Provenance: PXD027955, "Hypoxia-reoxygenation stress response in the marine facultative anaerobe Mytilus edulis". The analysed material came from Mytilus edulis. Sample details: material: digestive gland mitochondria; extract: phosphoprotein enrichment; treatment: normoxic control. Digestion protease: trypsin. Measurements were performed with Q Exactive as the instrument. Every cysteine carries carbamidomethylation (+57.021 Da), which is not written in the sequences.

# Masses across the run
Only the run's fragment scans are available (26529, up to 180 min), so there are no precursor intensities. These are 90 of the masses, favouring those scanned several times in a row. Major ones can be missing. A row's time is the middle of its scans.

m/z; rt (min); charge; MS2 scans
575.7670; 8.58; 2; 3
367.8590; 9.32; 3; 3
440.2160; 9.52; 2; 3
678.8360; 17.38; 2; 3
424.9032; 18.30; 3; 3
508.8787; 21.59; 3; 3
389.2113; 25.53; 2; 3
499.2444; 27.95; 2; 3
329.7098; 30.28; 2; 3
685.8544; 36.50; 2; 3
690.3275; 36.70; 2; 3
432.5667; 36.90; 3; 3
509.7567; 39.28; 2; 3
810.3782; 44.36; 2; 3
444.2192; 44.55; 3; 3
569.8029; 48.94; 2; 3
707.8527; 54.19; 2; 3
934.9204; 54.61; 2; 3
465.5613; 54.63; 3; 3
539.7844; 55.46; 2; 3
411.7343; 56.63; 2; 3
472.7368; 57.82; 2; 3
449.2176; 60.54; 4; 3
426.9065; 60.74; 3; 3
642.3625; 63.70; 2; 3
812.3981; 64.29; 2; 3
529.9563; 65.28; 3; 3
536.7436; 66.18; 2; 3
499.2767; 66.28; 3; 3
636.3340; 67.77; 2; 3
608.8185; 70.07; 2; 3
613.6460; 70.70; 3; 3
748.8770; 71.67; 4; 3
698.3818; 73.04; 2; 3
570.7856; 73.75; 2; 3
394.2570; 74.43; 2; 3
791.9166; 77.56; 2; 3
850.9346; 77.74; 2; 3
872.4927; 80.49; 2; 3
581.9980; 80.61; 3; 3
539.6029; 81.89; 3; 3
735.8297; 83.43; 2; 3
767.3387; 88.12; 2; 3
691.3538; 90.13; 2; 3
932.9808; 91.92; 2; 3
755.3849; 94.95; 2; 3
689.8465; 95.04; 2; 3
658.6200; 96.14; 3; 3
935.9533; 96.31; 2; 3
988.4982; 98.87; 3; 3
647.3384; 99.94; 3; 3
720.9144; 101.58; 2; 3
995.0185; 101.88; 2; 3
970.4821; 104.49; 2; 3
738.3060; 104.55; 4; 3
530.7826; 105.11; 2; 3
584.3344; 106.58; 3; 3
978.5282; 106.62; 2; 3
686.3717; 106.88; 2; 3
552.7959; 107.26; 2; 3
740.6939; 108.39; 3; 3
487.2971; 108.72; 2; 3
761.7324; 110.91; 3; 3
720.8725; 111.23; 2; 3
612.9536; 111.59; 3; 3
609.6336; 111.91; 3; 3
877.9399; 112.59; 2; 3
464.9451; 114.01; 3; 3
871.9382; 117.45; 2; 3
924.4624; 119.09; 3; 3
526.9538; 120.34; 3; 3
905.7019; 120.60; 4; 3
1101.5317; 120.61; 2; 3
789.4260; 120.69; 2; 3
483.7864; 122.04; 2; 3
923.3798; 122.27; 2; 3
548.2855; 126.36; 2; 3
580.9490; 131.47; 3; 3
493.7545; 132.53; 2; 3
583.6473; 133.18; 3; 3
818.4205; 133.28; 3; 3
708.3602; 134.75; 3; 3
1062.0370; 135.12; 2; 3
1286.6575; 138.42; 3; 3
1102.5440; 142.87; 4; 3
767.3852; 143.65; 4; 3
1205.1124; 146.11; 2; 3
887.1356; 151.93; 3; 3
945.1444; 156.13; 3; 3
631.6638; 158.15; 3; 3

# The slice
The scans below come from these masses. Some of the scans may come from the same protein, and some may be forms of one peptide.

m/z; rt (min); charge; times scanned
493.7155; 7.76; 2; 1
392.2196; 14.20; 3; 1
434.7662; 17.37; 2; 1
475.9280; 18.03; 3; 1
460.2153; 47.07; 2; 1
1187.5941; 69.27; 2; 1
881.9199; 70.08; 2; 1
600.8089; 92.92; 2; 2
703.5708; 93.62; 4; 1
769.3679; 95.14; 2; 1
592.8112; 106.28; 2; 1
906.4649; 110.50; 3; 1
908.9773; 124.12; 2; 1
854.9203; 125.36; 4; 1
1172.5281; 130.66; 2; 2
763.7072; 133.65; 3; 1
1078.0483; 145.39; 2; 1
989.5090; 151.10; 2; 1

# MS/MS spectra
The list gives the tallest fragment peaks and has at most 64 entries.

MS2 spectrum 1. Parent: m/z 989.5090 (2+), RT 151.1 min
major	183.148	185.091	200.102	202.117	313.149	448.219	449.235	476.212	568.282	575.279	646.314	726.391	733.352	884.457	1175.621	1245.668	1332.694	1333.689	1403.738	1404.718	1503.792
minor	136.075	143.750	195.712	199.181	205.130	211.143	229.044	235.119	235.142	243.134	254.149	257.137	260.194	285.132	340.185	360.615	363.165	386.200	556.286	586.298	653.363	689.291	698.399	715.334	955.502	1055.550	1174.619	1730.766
Interpretation: no confident match

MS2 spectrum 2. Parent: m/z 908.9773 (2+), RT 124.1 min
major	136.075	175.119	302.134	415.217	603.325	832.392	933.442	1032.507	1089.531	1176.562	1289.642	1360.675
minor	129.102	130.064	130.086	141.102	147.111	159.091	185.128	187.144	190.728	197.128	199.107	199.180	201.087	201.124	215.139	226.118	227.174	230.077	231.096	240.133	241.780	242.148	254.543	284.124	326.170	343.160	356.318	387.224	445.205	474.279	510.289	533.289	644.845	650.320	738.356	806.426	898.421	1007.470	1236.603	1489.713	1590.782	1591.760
Interpretation: ILTEALSGVTGGDELWR
Match confidence: very strong
From: endothelin-converting enzyme 1 (MEDL_24137, A0A8S3RYZ5)
Fragment annotation: [(159.091, "imm. W"), (175.119, "y1"), (185.128, "int(AL)"), (187.144, "int(LT-CO)"), (197.128, "int(LT-H2O)"), (199.180, "a2"), (201.087, "int(EA)"), (201.124, "int(LS)"), (215.139, "int(LT)"), (227.174, "b2"), (230.077, "int(GGD)"), (231.096, "int(TE)"), (284.124, "int(TEA-H2O)"), (302.134, "int(TEA)"), (415.217, "int(LTEA)"), (474.279, "y3"), (510.289, "b5-H2O"), (603.325, "y4"), (832.392, "y7"), (933.442, "y8"), (1032.507, "y9"), (1089.531, "y10"), (1176.562, "y11"), (1289.642, "y12"), (1360.675, "y13"), (1489.713, "y14"), (1590.782, "y15")]

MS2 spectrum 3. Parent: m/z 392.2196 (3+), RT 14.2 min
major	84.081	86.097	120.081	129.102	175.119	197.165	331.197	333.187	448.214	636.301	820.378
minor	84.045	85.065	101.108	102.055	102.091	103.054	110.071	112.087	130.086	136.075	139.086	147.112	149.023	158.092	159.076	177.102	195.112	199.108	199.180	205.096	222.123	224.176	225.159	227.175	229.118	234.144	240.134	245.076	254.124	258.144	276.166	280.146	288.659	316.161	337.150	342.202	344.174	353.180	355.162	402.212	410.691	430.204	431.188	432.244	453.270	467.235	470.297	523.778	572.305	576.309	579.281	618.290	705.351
Interpretation: KILDEKN[Deamidated]GTR
Match confidence: very strong
From: Cytochrome b-c1 complex subunit 7 (C3S6, B6CMN2)
Fragment annotation: [(84.045, "imm. E-H2O"), (84.081, "imm. K-NH3"), (86.097, "imm. L/I"), (101.108, "a1"), (102.055, "imm. E"), (112.087, "imm. R-NH3"), (158.092, "y1-NH3"), (175.119, "y1"), (224.176, "b2-H2O"), (225.159, "b2-NH3"), (276.166, "y2"), (280.146, "y5-NH3 2+"), (288.659, "y5 2+"), (316.161, "y3-NH3"), (333.187, "y3"), (342.202, "int(ILD)"), (344.174, "y6-H2O 2+"), (353.180, "y6 2+"), (410.691, "y7 2+"), (430.204, "y4-H2O"), (431.188, "y4-NH3"), (448.214, "y4"), (453.270, "b4-NH3"), (467.235, "y8 2+"), (470.297, "b4"), (523.778, "y9 2+"), (576.309, "y5"), (705.351, "y6"), (820.378, "y7")]

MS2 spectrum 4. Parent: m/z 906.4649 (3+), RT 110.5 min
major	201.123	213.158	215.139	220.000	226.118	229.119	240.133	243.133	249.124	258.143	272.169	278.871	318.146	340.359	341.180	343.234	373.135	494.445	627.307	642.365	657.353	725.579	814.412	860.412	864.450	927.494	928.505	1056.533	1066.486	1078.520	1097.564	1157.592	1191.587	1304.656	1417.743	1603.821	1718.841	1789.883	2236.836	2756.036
Interpretation: LSGITSQQIADGEIFTEIGDQNKPR
Match confidence: very strong
From: Mitochondria-eating protein C-terminal domain-containing protein (MEDL_26482, A0A8S3RVA8)
Fragment annotation: [(201.123, "b2"), (215.139, "int(IT)"), (240.133, "b3-H2O"), (243.133, "int(EI)"), (249.124, "int(FT)"), (258.143, "b3"), (272.169, "y2"), (373.135, "int(ADGE)"), (642.365, "y5"), (814.412, "y7"), (927.494, "y8"), (928.505, "b9"), (1056.533, "y9"), (1097.564, "b11-NH3"), (1157.592, "y10"), (1304.656, "y11"), (1417.743, "y12"), (1603.821, "y14"), (1718.841, "y15"), (1789.883, "y16")]

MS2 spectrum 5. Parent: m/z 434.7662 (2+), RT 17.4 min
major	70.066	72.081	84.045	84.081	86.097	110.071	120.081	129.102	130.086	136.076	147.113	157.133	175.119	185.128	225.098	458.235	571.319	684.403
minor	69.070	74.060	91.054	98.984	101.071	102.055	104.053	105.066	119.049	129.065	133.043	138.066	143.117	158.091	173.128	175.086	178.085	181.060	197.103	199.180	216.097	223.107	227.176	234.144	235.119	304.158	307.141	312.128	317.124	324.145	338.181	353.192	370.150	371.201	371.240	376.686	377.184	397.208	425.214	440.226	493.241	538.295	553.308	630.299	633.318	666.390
Interpretation: ALILSHSK
Match confidence: very strong
From: Cytochrome b-c1 complex subunit 7 (C3S6, B6CMN2)
Fragment annotation: [(84.081, "imm. K-NH3"), (86.097, "imm. L/I"), (110.071, "imm. H"), (129.102, "y1-H2O"), (130.086, "y1-NH3"), (147.113, "y1"), (157.133, "a2"), (185.128, "b2"), (197.103, "int(SH-CO)"), (199.180, "int(LI-CO)"), (225.098, "int(SH)"), (227.176, "int(LI)"), (234.144, "y2"), (312.128, "int(SHS)"), (338.181, "int(LSH)"), (353.192, "y3-H2O"), (371.201, "y3"), (425.214, "int(LSHS)"), (440.226, "y4-H2O"), (458.235, "y4"), (553.308, "y5-H2O"), (571.319, "y5"), (666.390, "y6-H2O"), (684.403, "y6")]

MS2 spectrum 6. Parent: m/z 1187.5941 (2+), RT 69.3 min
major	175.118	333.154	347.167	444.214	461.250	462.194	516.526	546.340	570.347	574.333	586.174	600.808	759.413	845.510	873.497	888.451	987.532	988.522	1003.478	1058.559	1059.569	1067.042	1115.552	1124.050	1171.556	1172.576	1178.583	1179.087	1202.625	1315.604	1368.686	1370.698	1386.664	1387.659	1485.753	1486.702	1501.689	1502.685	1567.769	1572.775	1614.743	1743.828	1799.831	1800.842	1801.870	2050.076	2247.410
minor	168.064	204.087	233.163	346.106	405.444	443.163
Interpretation: no reliable match

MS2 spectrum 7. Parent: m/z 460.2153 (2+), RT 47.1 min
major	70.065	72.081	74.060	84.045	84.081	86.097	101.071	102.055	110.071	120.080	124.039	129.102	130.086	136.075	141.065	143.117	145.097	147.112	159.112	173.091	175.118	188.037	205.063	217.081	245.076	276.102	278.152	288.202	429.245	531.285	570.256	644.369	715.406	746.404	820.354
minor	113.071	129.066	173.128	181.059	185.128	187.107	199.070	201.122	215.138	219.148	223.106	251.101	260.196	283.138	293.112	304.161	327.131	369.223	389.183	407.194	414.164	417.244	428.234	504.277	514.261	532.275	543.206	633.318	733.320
Interpretation: VSYYEMK
Match confidence: very strong
From: PpnK (MEDL_37389, A0A8S3SZP5)
Fragment annotation: [(72.081, "imm. V"), (84.045, "imm. E-H2O"), (84.081, "imm. K-NH3"), (102.055, "imm. E"), (129.102, "y1-H2O"), (130.086, "y1-NH3"), (136.075, "imm. Y"), (147.112, "y1"), (159.112, "a2"), (187.107, "b2"), (278.152, "y2"), (389.183, "y3-H2O"), (407.194, "y3"), (414.164, "int(SYY)"), (543.206, "int(SYYE)"), (570.256, "y4"), (733.320, "y5"), (820.354, "y6")]

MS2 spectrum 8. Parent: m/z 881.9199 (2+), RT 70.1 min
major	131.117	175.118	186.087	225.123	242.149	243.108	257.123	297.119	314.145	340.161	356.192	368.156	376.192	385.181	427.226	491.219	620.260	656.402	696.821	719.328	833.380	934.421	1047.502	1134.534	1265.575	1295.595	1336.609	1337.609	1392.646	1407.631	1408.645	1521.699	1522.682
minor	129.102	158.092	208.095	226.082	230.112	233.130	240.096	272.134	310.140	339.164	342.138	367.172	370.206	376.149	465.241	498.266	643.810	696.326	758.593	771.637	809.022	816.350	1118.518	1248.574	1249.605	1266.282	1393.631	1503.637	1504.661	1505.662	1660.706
Interpretation: IQNAAMSITNVEDSNR
Match confidence: very strong
From: STOM (MEDL_7765, A0A8S3QC09)
Fragment annotation: [(158.092, "y1-NH3"), (175.118, "y1"), (186.087, "int(NA)"), (225.123, "b2-NH3"), (242.149, "b2"), (243.108, "int(QN)"), (257.123, "int(NAA)"), (272.134, "y2-NH3"), (314.145, "int(QNA)"), (339.164, "b3-NH3"), (356.192, "b3"), (376.192, "y3"), (385.181, "int(QNAA)"), (427.226, "b4"), (491.219, "y4"), (498.266, "b5"), (620.260, "y5"), (719.328, "y6"), (816.350, "y7-NH3"), (934.421, "y8"), (1047.502, "y9"), (1134.534, "y10"), (1265.575, "y11"), (1336.609, "y12"), (1337.609, "y12 iso1"), (1504.661, "y14-NH3"), (1505.662, "y14-NH3 iso1"), (1521.699, "y14")]

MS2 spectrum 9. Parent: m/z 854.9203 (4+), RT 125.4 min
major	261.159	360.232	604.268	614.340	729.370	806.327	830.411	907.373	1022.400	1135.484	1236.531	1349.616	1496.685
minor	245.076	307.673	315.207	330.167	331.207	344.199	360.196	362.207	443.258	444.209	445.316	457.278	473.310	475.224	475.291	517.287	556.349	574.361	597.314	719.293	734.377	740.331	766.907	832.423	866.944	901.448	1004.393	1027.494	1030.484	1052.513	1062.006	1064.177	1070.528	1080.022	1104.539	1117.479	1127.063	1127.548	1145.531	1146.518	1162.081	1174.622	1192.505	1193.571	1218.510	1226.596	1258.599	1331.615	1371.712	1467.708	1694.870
Interpretation: NLSEILSDRETISHVM[Oxidation]QTSLDEATDPWGVR picked at isotope +1
Match confidence: strong
From: STOM (MEDL_7765, A0A8S3QC09)
Fragment annotation: [(307.673, "y5 2+"), (330.167, "int(LSE)"), (331.207, "y3"), (444.209, "b4"), (517.287, "y4"), (597.314, "y5-NH3"), (614.340, "y5"), (729.370, "y6"), (830.411, "y7"), (901.448, "y8"), (1027.494, "b18-NH3 2+"), (1030.484, "y9"), (1070.528, "b19-H2O 2+"), (1127.063, "b20-H2O 2+"), (1127.548, "b20-NH3 2+"), (1145.531, "y10"), (1193.571, "b21 2+"), (1258.599, "y11"), (1371.712, "b12"), (1694.870, "b15")]

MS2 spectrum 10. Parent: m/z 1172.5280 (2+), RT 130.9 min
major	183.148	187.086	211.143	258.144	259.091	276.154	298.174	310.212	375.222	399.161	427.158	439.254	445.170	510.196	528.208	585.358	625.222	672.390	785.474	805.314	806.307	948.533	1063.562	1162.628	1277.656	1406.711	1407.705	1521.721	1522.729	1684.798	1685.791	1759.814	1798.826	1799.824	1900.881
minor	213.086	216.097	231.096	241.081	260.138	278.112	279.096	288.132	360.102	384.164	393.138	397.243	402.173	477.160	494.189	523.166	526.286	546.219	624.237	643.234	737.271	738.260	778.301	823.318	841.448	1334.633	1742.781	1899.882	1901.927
Interpretation: EEWTNYDEDVDYLSPIVEK
Match confidence: very strong
From: Cytochrome b-c1 complex subunit 7 (C3S6, B6CMN2)
Fragment annotation: [(183.148, "int(PI-CO)"), (211.143, "int(PI)"), (216.097, "int(TN)"), (231.096, "a2"), (241.081, "b2-H2O"), (258.144, "y2-H2O"), (259.091, "b2"), (260.138, "int(WT-CO)"), (276.154, "y2"), (278.112, "int(NY)"), (279.096, "int(YD)"), (288.132, "int(WT)"), (298.174, "int(LSP)"), (310.212, "int(PIV)"), (360.102, "int(DED)"), (375.222, "y3"), (384.164, "int(WTN-H2O)"), (393.138, "int(NYD)"), (397.243, "int(SPIV)"), (402.173, "int(WTN)"), (427.158, "b3-H2O"), (439.254, "int(PIVE)"), (445.170, "b3"), (494.189, "int(TNYD)"), (523.166, "int(YDED)"), (528.208, "b4-H2O"), (546.219, "b4"), (585.358, "y5"), (643.234, "b5-NH3"), (672.390, "y6"), (785.474, "y7"), (805.314, "b6-H2O"), (823.318, "b6"), (948.533, "y8"), (1063.562, "y9"), (1162.628, "y10"), (1277.656, "y11"), (1406.711, "y12"), (1407.705, "y12 iso1"), (1521.721, "y13"), (1522.729, "y13 iso1"), (1684.798, "y14"), (1685.791, "y14 iso1"), (1798.826, "y15"), (1799.824, "y15 iso1"), (1899.882, "y16"), (1900.881, "y16 iso1")]

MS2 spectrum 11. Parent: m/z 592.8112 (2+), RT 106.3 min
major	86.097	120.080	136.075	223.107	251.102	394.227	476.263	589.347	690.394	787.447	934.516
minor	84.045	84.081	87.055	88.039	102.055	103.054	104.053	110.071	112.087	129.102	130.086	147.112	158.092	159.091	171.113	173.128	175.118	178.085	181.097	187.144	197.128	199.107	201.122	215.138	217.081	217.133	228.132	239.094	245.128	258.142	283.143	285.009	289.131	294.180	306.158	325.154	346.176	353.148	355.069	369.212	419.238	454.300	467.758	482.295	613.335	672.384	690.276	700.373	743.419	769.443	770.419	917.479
Interpretation: SYFPTLGLMR
Match confidence: very strong
From: Cytochrome b-c1 complex subunit 7 (C3S6, B6CMN2)
Fragment annotation: [(86.097, "imm. L/I"), (104.053, "imm. M"), (112.087, "imm. R-NH3"), (120.080, "imm. F"), (136.075, "imm. Y"), (158.092, "y1-NH3"), (171.113, "int(LG)"), (175.118, "y1"), (181.097, "int(PT-H2O)"), (187.144, "int(TL-CO)"), (197.128, "int(TL-H2O)"), (199.107, "int(PT)"), (215.138, "int(TL)"), (217.133, "int(FP-CO)"), (223.107, "a2"), (245.128, "int(FP)"), (251.102, "b2"), (289.131, "y2-NH3"), (306.158, "y2"), (346.176, "int(FPT)"), (369.212, "int(PTLG)"), (394.227, "y7 2+"), (419.238, "y3"), (467.758, "y8 2+"), (476.263, "y4"), (482.295, "int(PTLGL)"), (589.347, "y5"), (613.335, "int(PTLGLM)"), (672.384, "y6-H2O"), (690.394, "y6"), (769.443, "y7-H2O"), (770.419, "y7-NH3"), (787.447, "y7"), (934.516, "y8")]

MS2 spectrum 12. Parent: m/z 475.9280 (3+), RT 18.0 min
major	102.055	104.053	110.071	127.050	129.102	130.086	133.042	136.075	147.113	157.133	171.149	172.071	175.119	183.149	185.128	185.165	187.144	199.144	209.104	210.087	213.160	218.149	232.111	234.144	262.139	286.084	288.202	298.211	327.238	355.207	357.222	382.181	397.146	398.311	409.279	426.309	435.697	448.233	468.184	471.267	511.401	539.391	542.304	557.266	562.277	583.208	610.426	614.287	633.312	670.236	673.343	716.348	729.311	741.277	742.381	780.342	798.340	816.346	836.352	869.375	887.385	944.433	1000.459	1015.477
Interpretation: KVVVIASDGSDHAK
Match confidence: very strong
From: UspA domain-containing protein (MEDL_42557, A0A8S3TL51)
Fragment annotation: [(110.071, "imm. H"), (129.102, "y1-H2O"), (130.086, "y1-NH3"), (147.113, "y1"), (218.149, "y2"), (298.211, "int(VVV)"), (327.238, "b3"), (355.207, "y3"), (397.146, "int(GSDH)"), (398.311, "a4"), (409.279, "b4-NH3"), (426.309, "b4"), (539.391, "b5"), (557.266, "y5"), (610.426, "b6"), (614.287, "y6"), (729.311, "y7"), (798.340, "y8-H2O"), (816.346, "y8"), (869.375, "y9-H2O"), (887.385, "y9"), (1000.459, "y10")]

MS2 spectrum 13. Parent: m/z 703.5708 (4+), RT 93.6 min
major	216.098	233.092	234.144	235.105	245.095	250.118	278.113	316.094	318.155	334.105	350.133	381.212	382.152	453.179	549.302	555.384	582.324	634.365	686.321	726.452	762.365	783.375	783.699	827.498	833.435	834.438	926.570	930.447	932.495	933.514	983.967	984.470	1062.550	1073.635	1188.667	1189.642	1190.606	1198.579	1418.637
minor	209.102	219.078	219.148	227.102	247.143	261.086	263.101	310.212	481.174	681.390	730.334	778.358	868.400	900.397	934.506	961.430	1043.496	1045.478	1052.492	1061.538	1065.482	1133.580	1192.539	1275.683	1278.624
Interpretation: no confident match

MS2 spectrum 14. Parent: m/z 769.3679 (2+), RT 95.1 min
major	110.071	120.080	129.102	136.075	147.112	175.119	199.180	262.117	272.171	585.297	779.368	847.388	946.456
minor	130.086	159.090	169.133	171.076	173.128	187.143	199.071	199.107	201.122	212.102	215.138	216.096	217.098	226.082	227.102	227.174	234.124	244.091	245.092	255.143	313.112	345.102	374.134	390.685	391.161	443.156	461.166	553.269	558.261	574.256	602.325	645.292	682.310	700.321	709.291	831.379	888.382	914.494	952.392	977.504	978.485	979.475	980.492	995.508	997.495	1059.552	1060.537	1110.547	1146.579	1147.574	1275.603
Interpretation: FNESLVFDPSEPR picked at isotope +1
Match confidence: very strong
From: PpnK (MEDL_37389, A0A8S3SZP5)
Fragment annotation: [(120.080, "imm. F"), (173.128, "int(SL-CO)"), (175.119, "y1"), (199.107, "int(EP-CO)"), (201.122, "int(SL)"), (216.096, "int(NE-CO)"), (226.082, "int(NE-H2O)"), (227.102, "int(EP)"), (234.124, "a2"), (244.091, "int(NE)"), (245.092, "b2-NH3"), (255.143, "y2-NH3"), (262.117, "b2"), (272.171, "y2"), (374.134, "b3-NH3"), (391.161, "b3"), (461.166, "b4-NH3"), (574.256, "b5-NH3"), (585.297, "y5"), (682.310, "y6-H2O"), (700.321, "y6"), (847.388, "y7"), (946.456, "y8"), (1059.552, "y9"), (1146.579, "y10"), (1147.574, "y10 iso1"), (1275.603, "y11")]

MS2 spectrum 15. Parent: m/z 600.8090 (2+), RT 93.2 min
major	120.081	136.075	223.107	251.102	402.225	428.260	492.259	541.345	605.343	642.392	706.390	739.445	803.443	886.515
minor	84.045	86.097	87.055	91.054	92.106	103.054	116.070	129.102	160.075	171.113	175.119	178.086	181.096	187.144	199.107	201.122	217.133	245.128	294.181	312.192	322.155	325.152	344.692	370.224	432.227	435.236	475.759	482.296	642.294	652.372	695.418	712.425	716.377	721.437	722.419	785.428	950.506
Relative to scan 11, the neutral mass is about 16.00 Da heavier. Shared peaks include scan 11's b2 and y1. Moved by the same mass: that scan's y2 to 322.155, y3 to 435.236, y4 to 492.259, y5 to 605.343, y6 to 706.390.
Interpretation: SYFPTLGLM[Oxidation]R
Match confidence: very strong
From: Cytochrome b-c1 complex subunit 7 (C3S6, B6CMN2)
Fragment annotation: [(86.097, "imm. L/I"), (120.081, "imm. F"), (136.075, "imm. Y"), (171.113, "int(LG)"), (175.119, "y1"), (181.096, "int(PT-H2O)"), (199.107, "int(PT)"), (217.133, "int(FP-CO)"), (223.107, "a2"), (245.128, "int(FP)"), (251.102, "b2"), (294.181, "int(PTL-H2O)"), (312.192, "int(PTL)"), (322.155, "y2"), (344.692, "y6-H2O 2+"), (370.224, "y7-CH4SO 2+"), (402.225, "y7 2+"), (428.260, "y4-CH4SO"), (435.236, "y3"), (475.759, "y8 2+"), (482.296, "int(PTLGL)"), (492.259, "y4"), (541.345, "y5-CH4SO"), (605.343, "y5"), (642.392, "y6-CH4SO"), (706.390, "y6"), (739.445, "y7-CH4SO"), (785.428, "y7-H2O"), (803.443, "y7"), (886.515, "y8-CH4SO"), (950.506, "y8")]

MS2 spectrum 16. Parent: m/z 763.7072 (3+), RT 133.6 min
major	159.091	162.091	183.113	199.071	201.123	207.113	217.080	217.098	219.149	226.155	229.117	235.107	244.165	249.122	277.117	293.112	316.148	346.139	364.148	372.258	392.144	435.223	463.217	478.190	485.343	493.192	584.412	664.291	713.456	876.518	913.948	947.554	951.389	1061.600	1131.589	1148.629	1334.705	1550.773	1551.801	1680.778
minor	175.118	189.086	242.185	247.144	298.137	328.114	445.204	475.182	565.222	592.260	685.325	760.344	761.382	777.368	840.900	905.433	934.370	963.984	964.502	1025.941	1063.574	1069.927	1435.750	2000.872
Interpretation: FSEVFEDTWSNAYEVLKPK
Match confidence: very strong
From: Mitochondria-eating protein C-terminal domain-containing protein (MEDL_26482, A0A8S3RVA8)
Fragment annotation: [(159.091, "imm. W"), (189.086, "int(SE-CO)"), (199.071, "int(SE-H2O)"), (201.123, "int(EV-CO)"), (207.113, "a2"), (217.080, "int(SE)"), (217.098, "b2-H2O"), (219.149, "int(VF-CO)"), (226.155, "y2-H2O"), (229.117, "int(EV)"), (235.107, "b2"), (242.185, "int(LK)"), (244.165, "y2"), (247.144, "int(VF)"), (249.122, "int(FE-CO)"), (277.117, "int(FE)"), (293.112, "int(YE)"), (298.137, "int(SEV-H2O)"), (316.148, "int(SEV)"), (346.139, "b3-H2O"), (364.148, "b3"), (372.258, "y3"), (392.144, "int(FED)"), (435.223, "a4"), (445.204, "b4-H2O"), (463.217, "b4"), (478.190, "int(NAYE)"), (485.343, "y4"), (493.192, "int(FEDT)"), (584.412, "y5"), (713.456, "y6"), (876.518, "y7"), (905.433, "y15-NH3 2+"), (913.948, "y15 2+"), (947.554, "y8"), (1061.600, "y9"), (1131.589, "y10-NH3"), (1148.629, "y10"), (1334.705, "y11"), (1435.750, "y12"), (1550.773, "y13")]

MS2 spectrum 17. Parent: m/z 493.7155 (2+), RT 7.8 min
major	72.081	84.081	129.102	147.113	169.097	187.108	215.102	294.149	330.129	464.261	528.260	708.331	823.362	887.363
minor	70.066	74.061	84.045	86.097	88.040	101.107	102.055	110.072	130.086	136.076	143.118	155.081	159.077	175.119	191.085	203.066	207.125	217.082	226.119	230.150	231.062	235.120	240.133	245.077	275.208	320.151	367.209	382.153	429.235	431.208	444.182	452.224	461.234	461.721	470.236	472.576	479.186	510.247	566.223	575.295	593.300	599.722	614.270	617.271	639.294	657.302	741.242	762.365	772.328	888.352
Interpretation: VDDEPHM[Oxidation]K
Match confidence: very strong
From: PpnK (MEDL_37389, A0A8S3SZP5)
Fragment annotation: [(70.066, "imm. P"), (72.081, "imm. V"), (84.045, "imm. E-H2O"), (84.081, "imm. K-NH3"), (88.040, "imm. D"), (101.107, "imm. K"), (102.055, "imm. E"), (110.072, "imm. H"), (129.102, "y1-H2O"), (130.086, "y1-NH3"), (147.113, "y1"), (187.108, "a2"), (203.066, "int(DD-CO)"), (207.125, "int(PH-CO)"), (215.102, "b2"), (217.082, "int(DE-CO)"), (230.150, "y2-CH4SO"), (231.062, "int(DD)"), (235.120, "int(PH)"), (245.077, "int(DE)"), (294.149, "y2"), (320.151, "y5-H2O 2+"), (330.129, "b3"), (367.209, "y3-CH4SO"), (382.153, "int(PHM[Oxidation])"), (431.208, "y3"), (444.182, "y7 2+"), (464.261, "y4-CH4SO"), (479.186, "int(DEPH)"), (510.247, "y4-H2O"), (528.260, "y4"), (639.294, "y5-H2O"), (657.302, "y5"), (708.331, "y6-CH4SO"), (772.328, "y6"), (823.362, "y7-CH4SO"), (887.363, "y7")]

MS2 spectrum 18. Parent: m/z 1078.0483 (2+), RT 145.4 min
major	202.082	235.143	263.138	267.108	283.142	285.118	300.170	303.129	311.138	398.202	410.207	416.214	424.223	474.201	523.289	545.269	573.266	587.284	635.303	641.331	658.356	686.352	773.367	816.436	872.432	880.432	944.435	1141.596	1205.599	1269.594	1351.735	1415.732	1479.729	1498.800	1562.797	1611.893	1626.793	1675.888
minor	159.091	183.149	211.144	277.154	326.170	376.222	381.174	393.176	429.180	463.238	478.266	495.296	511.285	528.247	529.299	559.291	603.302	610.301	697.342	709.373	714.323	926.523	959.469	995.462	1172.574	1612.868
Interpretation: NSTIIFPLPIDLM[Oxidation]QSFM[Oxidation]R
Match confidence: strong
From: STOM (MEDL_7765, A0A8S3QC09)
Fragment annotation: [(202.082, "b2"), (285.118, "b3-H2O"), (303.129, "b3"), (326.170, "int(PID)"), (398.202, "b4-H2O"), (416.214, "b4"), (511.285, "b5-H2O"), (529.299, "b5"), (603.302, "y10-CH4SO 2+"), (635.303, "y10 2+"), (658.356, "b6-H2O"), (880.432, "y7-CH4SO"), (944.435, "y7"), (995.462, "y8-CH4SO"), (1205.599, "y10-CH4SO"), (1269.594, "y10"), (1415.732, "y12-CH4SO"), (1479.729, "y12"), (1562.797, "y13-CH4SO"), (1626.793, "y13"), (1675.888, "y14-CH4SO")]

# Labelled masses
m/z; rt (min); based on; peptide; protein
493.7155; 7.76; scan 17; VDDEPHM[Oxidation]K; PpnK (A0A8S3SZP5)
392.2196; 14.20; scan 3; KILDEKN[Deamidated]GTR; C3S6
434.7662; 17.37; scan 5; ALILSHSK; C3S6
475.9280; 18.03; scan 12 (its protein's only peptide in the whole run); KVVVIASDGSDHAK; UspA domain-containing protein (A0A8S3TL51) (rests on one peptide)
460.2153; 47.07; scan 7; VSYYEMK; PpnK (A0A8S3SZP5)
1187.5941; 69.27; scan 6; not assigned; -
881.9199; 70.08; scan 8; IQNAAMSITNVEDSNR; STOM (A0A8S3QC09)
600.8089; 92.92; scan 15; SYFPTLGLM[Oxidation]R; C3S6
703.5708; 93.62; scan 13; not assigned; -
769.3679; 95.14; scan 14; FNESLVFDPSEPR picked at isotope +1; PpnK (A0A8S3SZP5)
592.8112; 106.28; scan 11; SYFPTLGLMR; C3S6
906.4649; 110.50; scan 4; LSGITSQQIADGEIFTEIGDQNKPR; Mitochondria-eating protein C-terminal domain-containing protein (A0A8S3RVA8)
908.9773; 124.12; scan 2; ILTEALSGVTGGDELWR; endothelin-converting enzyme 1 (A0A8S3RYZ5)
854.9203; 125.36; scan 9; NLSEILSDRETISHVM[Oxidation]QTSLDEATDPWGVR picked at isotope +1; STOM (A0A8S3QC09)
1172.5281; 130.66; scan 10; EEWTNYDEDVDYLSPIVEK; C3S6
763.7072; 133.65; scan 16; FSEVFEDTWSNAYEVLKPK; Mitochondria-eating protein C-terminal domain-containing protein (A0A8S3RVA8)
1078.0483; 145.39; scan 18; NSTIIFPLPIDLM[Oxidation]QSFM[Oxidation]R; STOM (A0A8S3QC09)
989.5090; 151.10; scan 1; not assigned; -

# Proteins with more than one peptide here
- Scans 3, 5, 10, 11 and 15: 4 peptides of Cytochrome b-c1 complex subunit 7 (C3S6, B6CMN2). These scans cover residues 19-28, 60-67, 73-91 and 100-109 of its 130 residues.
- Scans 4 and 16: 2 peptides of Mitochondria-eating protein C-terminal domain-containing protein (MEDL_26482, A0A8S3RVA8). These scans cover residues 204-228 and 234-252 of its 438 residues.
- Scans 7, 14 and 17: 3 peptides of PpnK (MEDL_37389, A0A8S3SZP5). These scans cover residues 265-279 and 338-350 of its 419 residues.
- Scans 8, 9 and 18: 3 peptides of STOM (MEDL_7765, A0A8S3QC09). These scans cover residues 372-387, 405-434 and 510-527 of its 540 residues.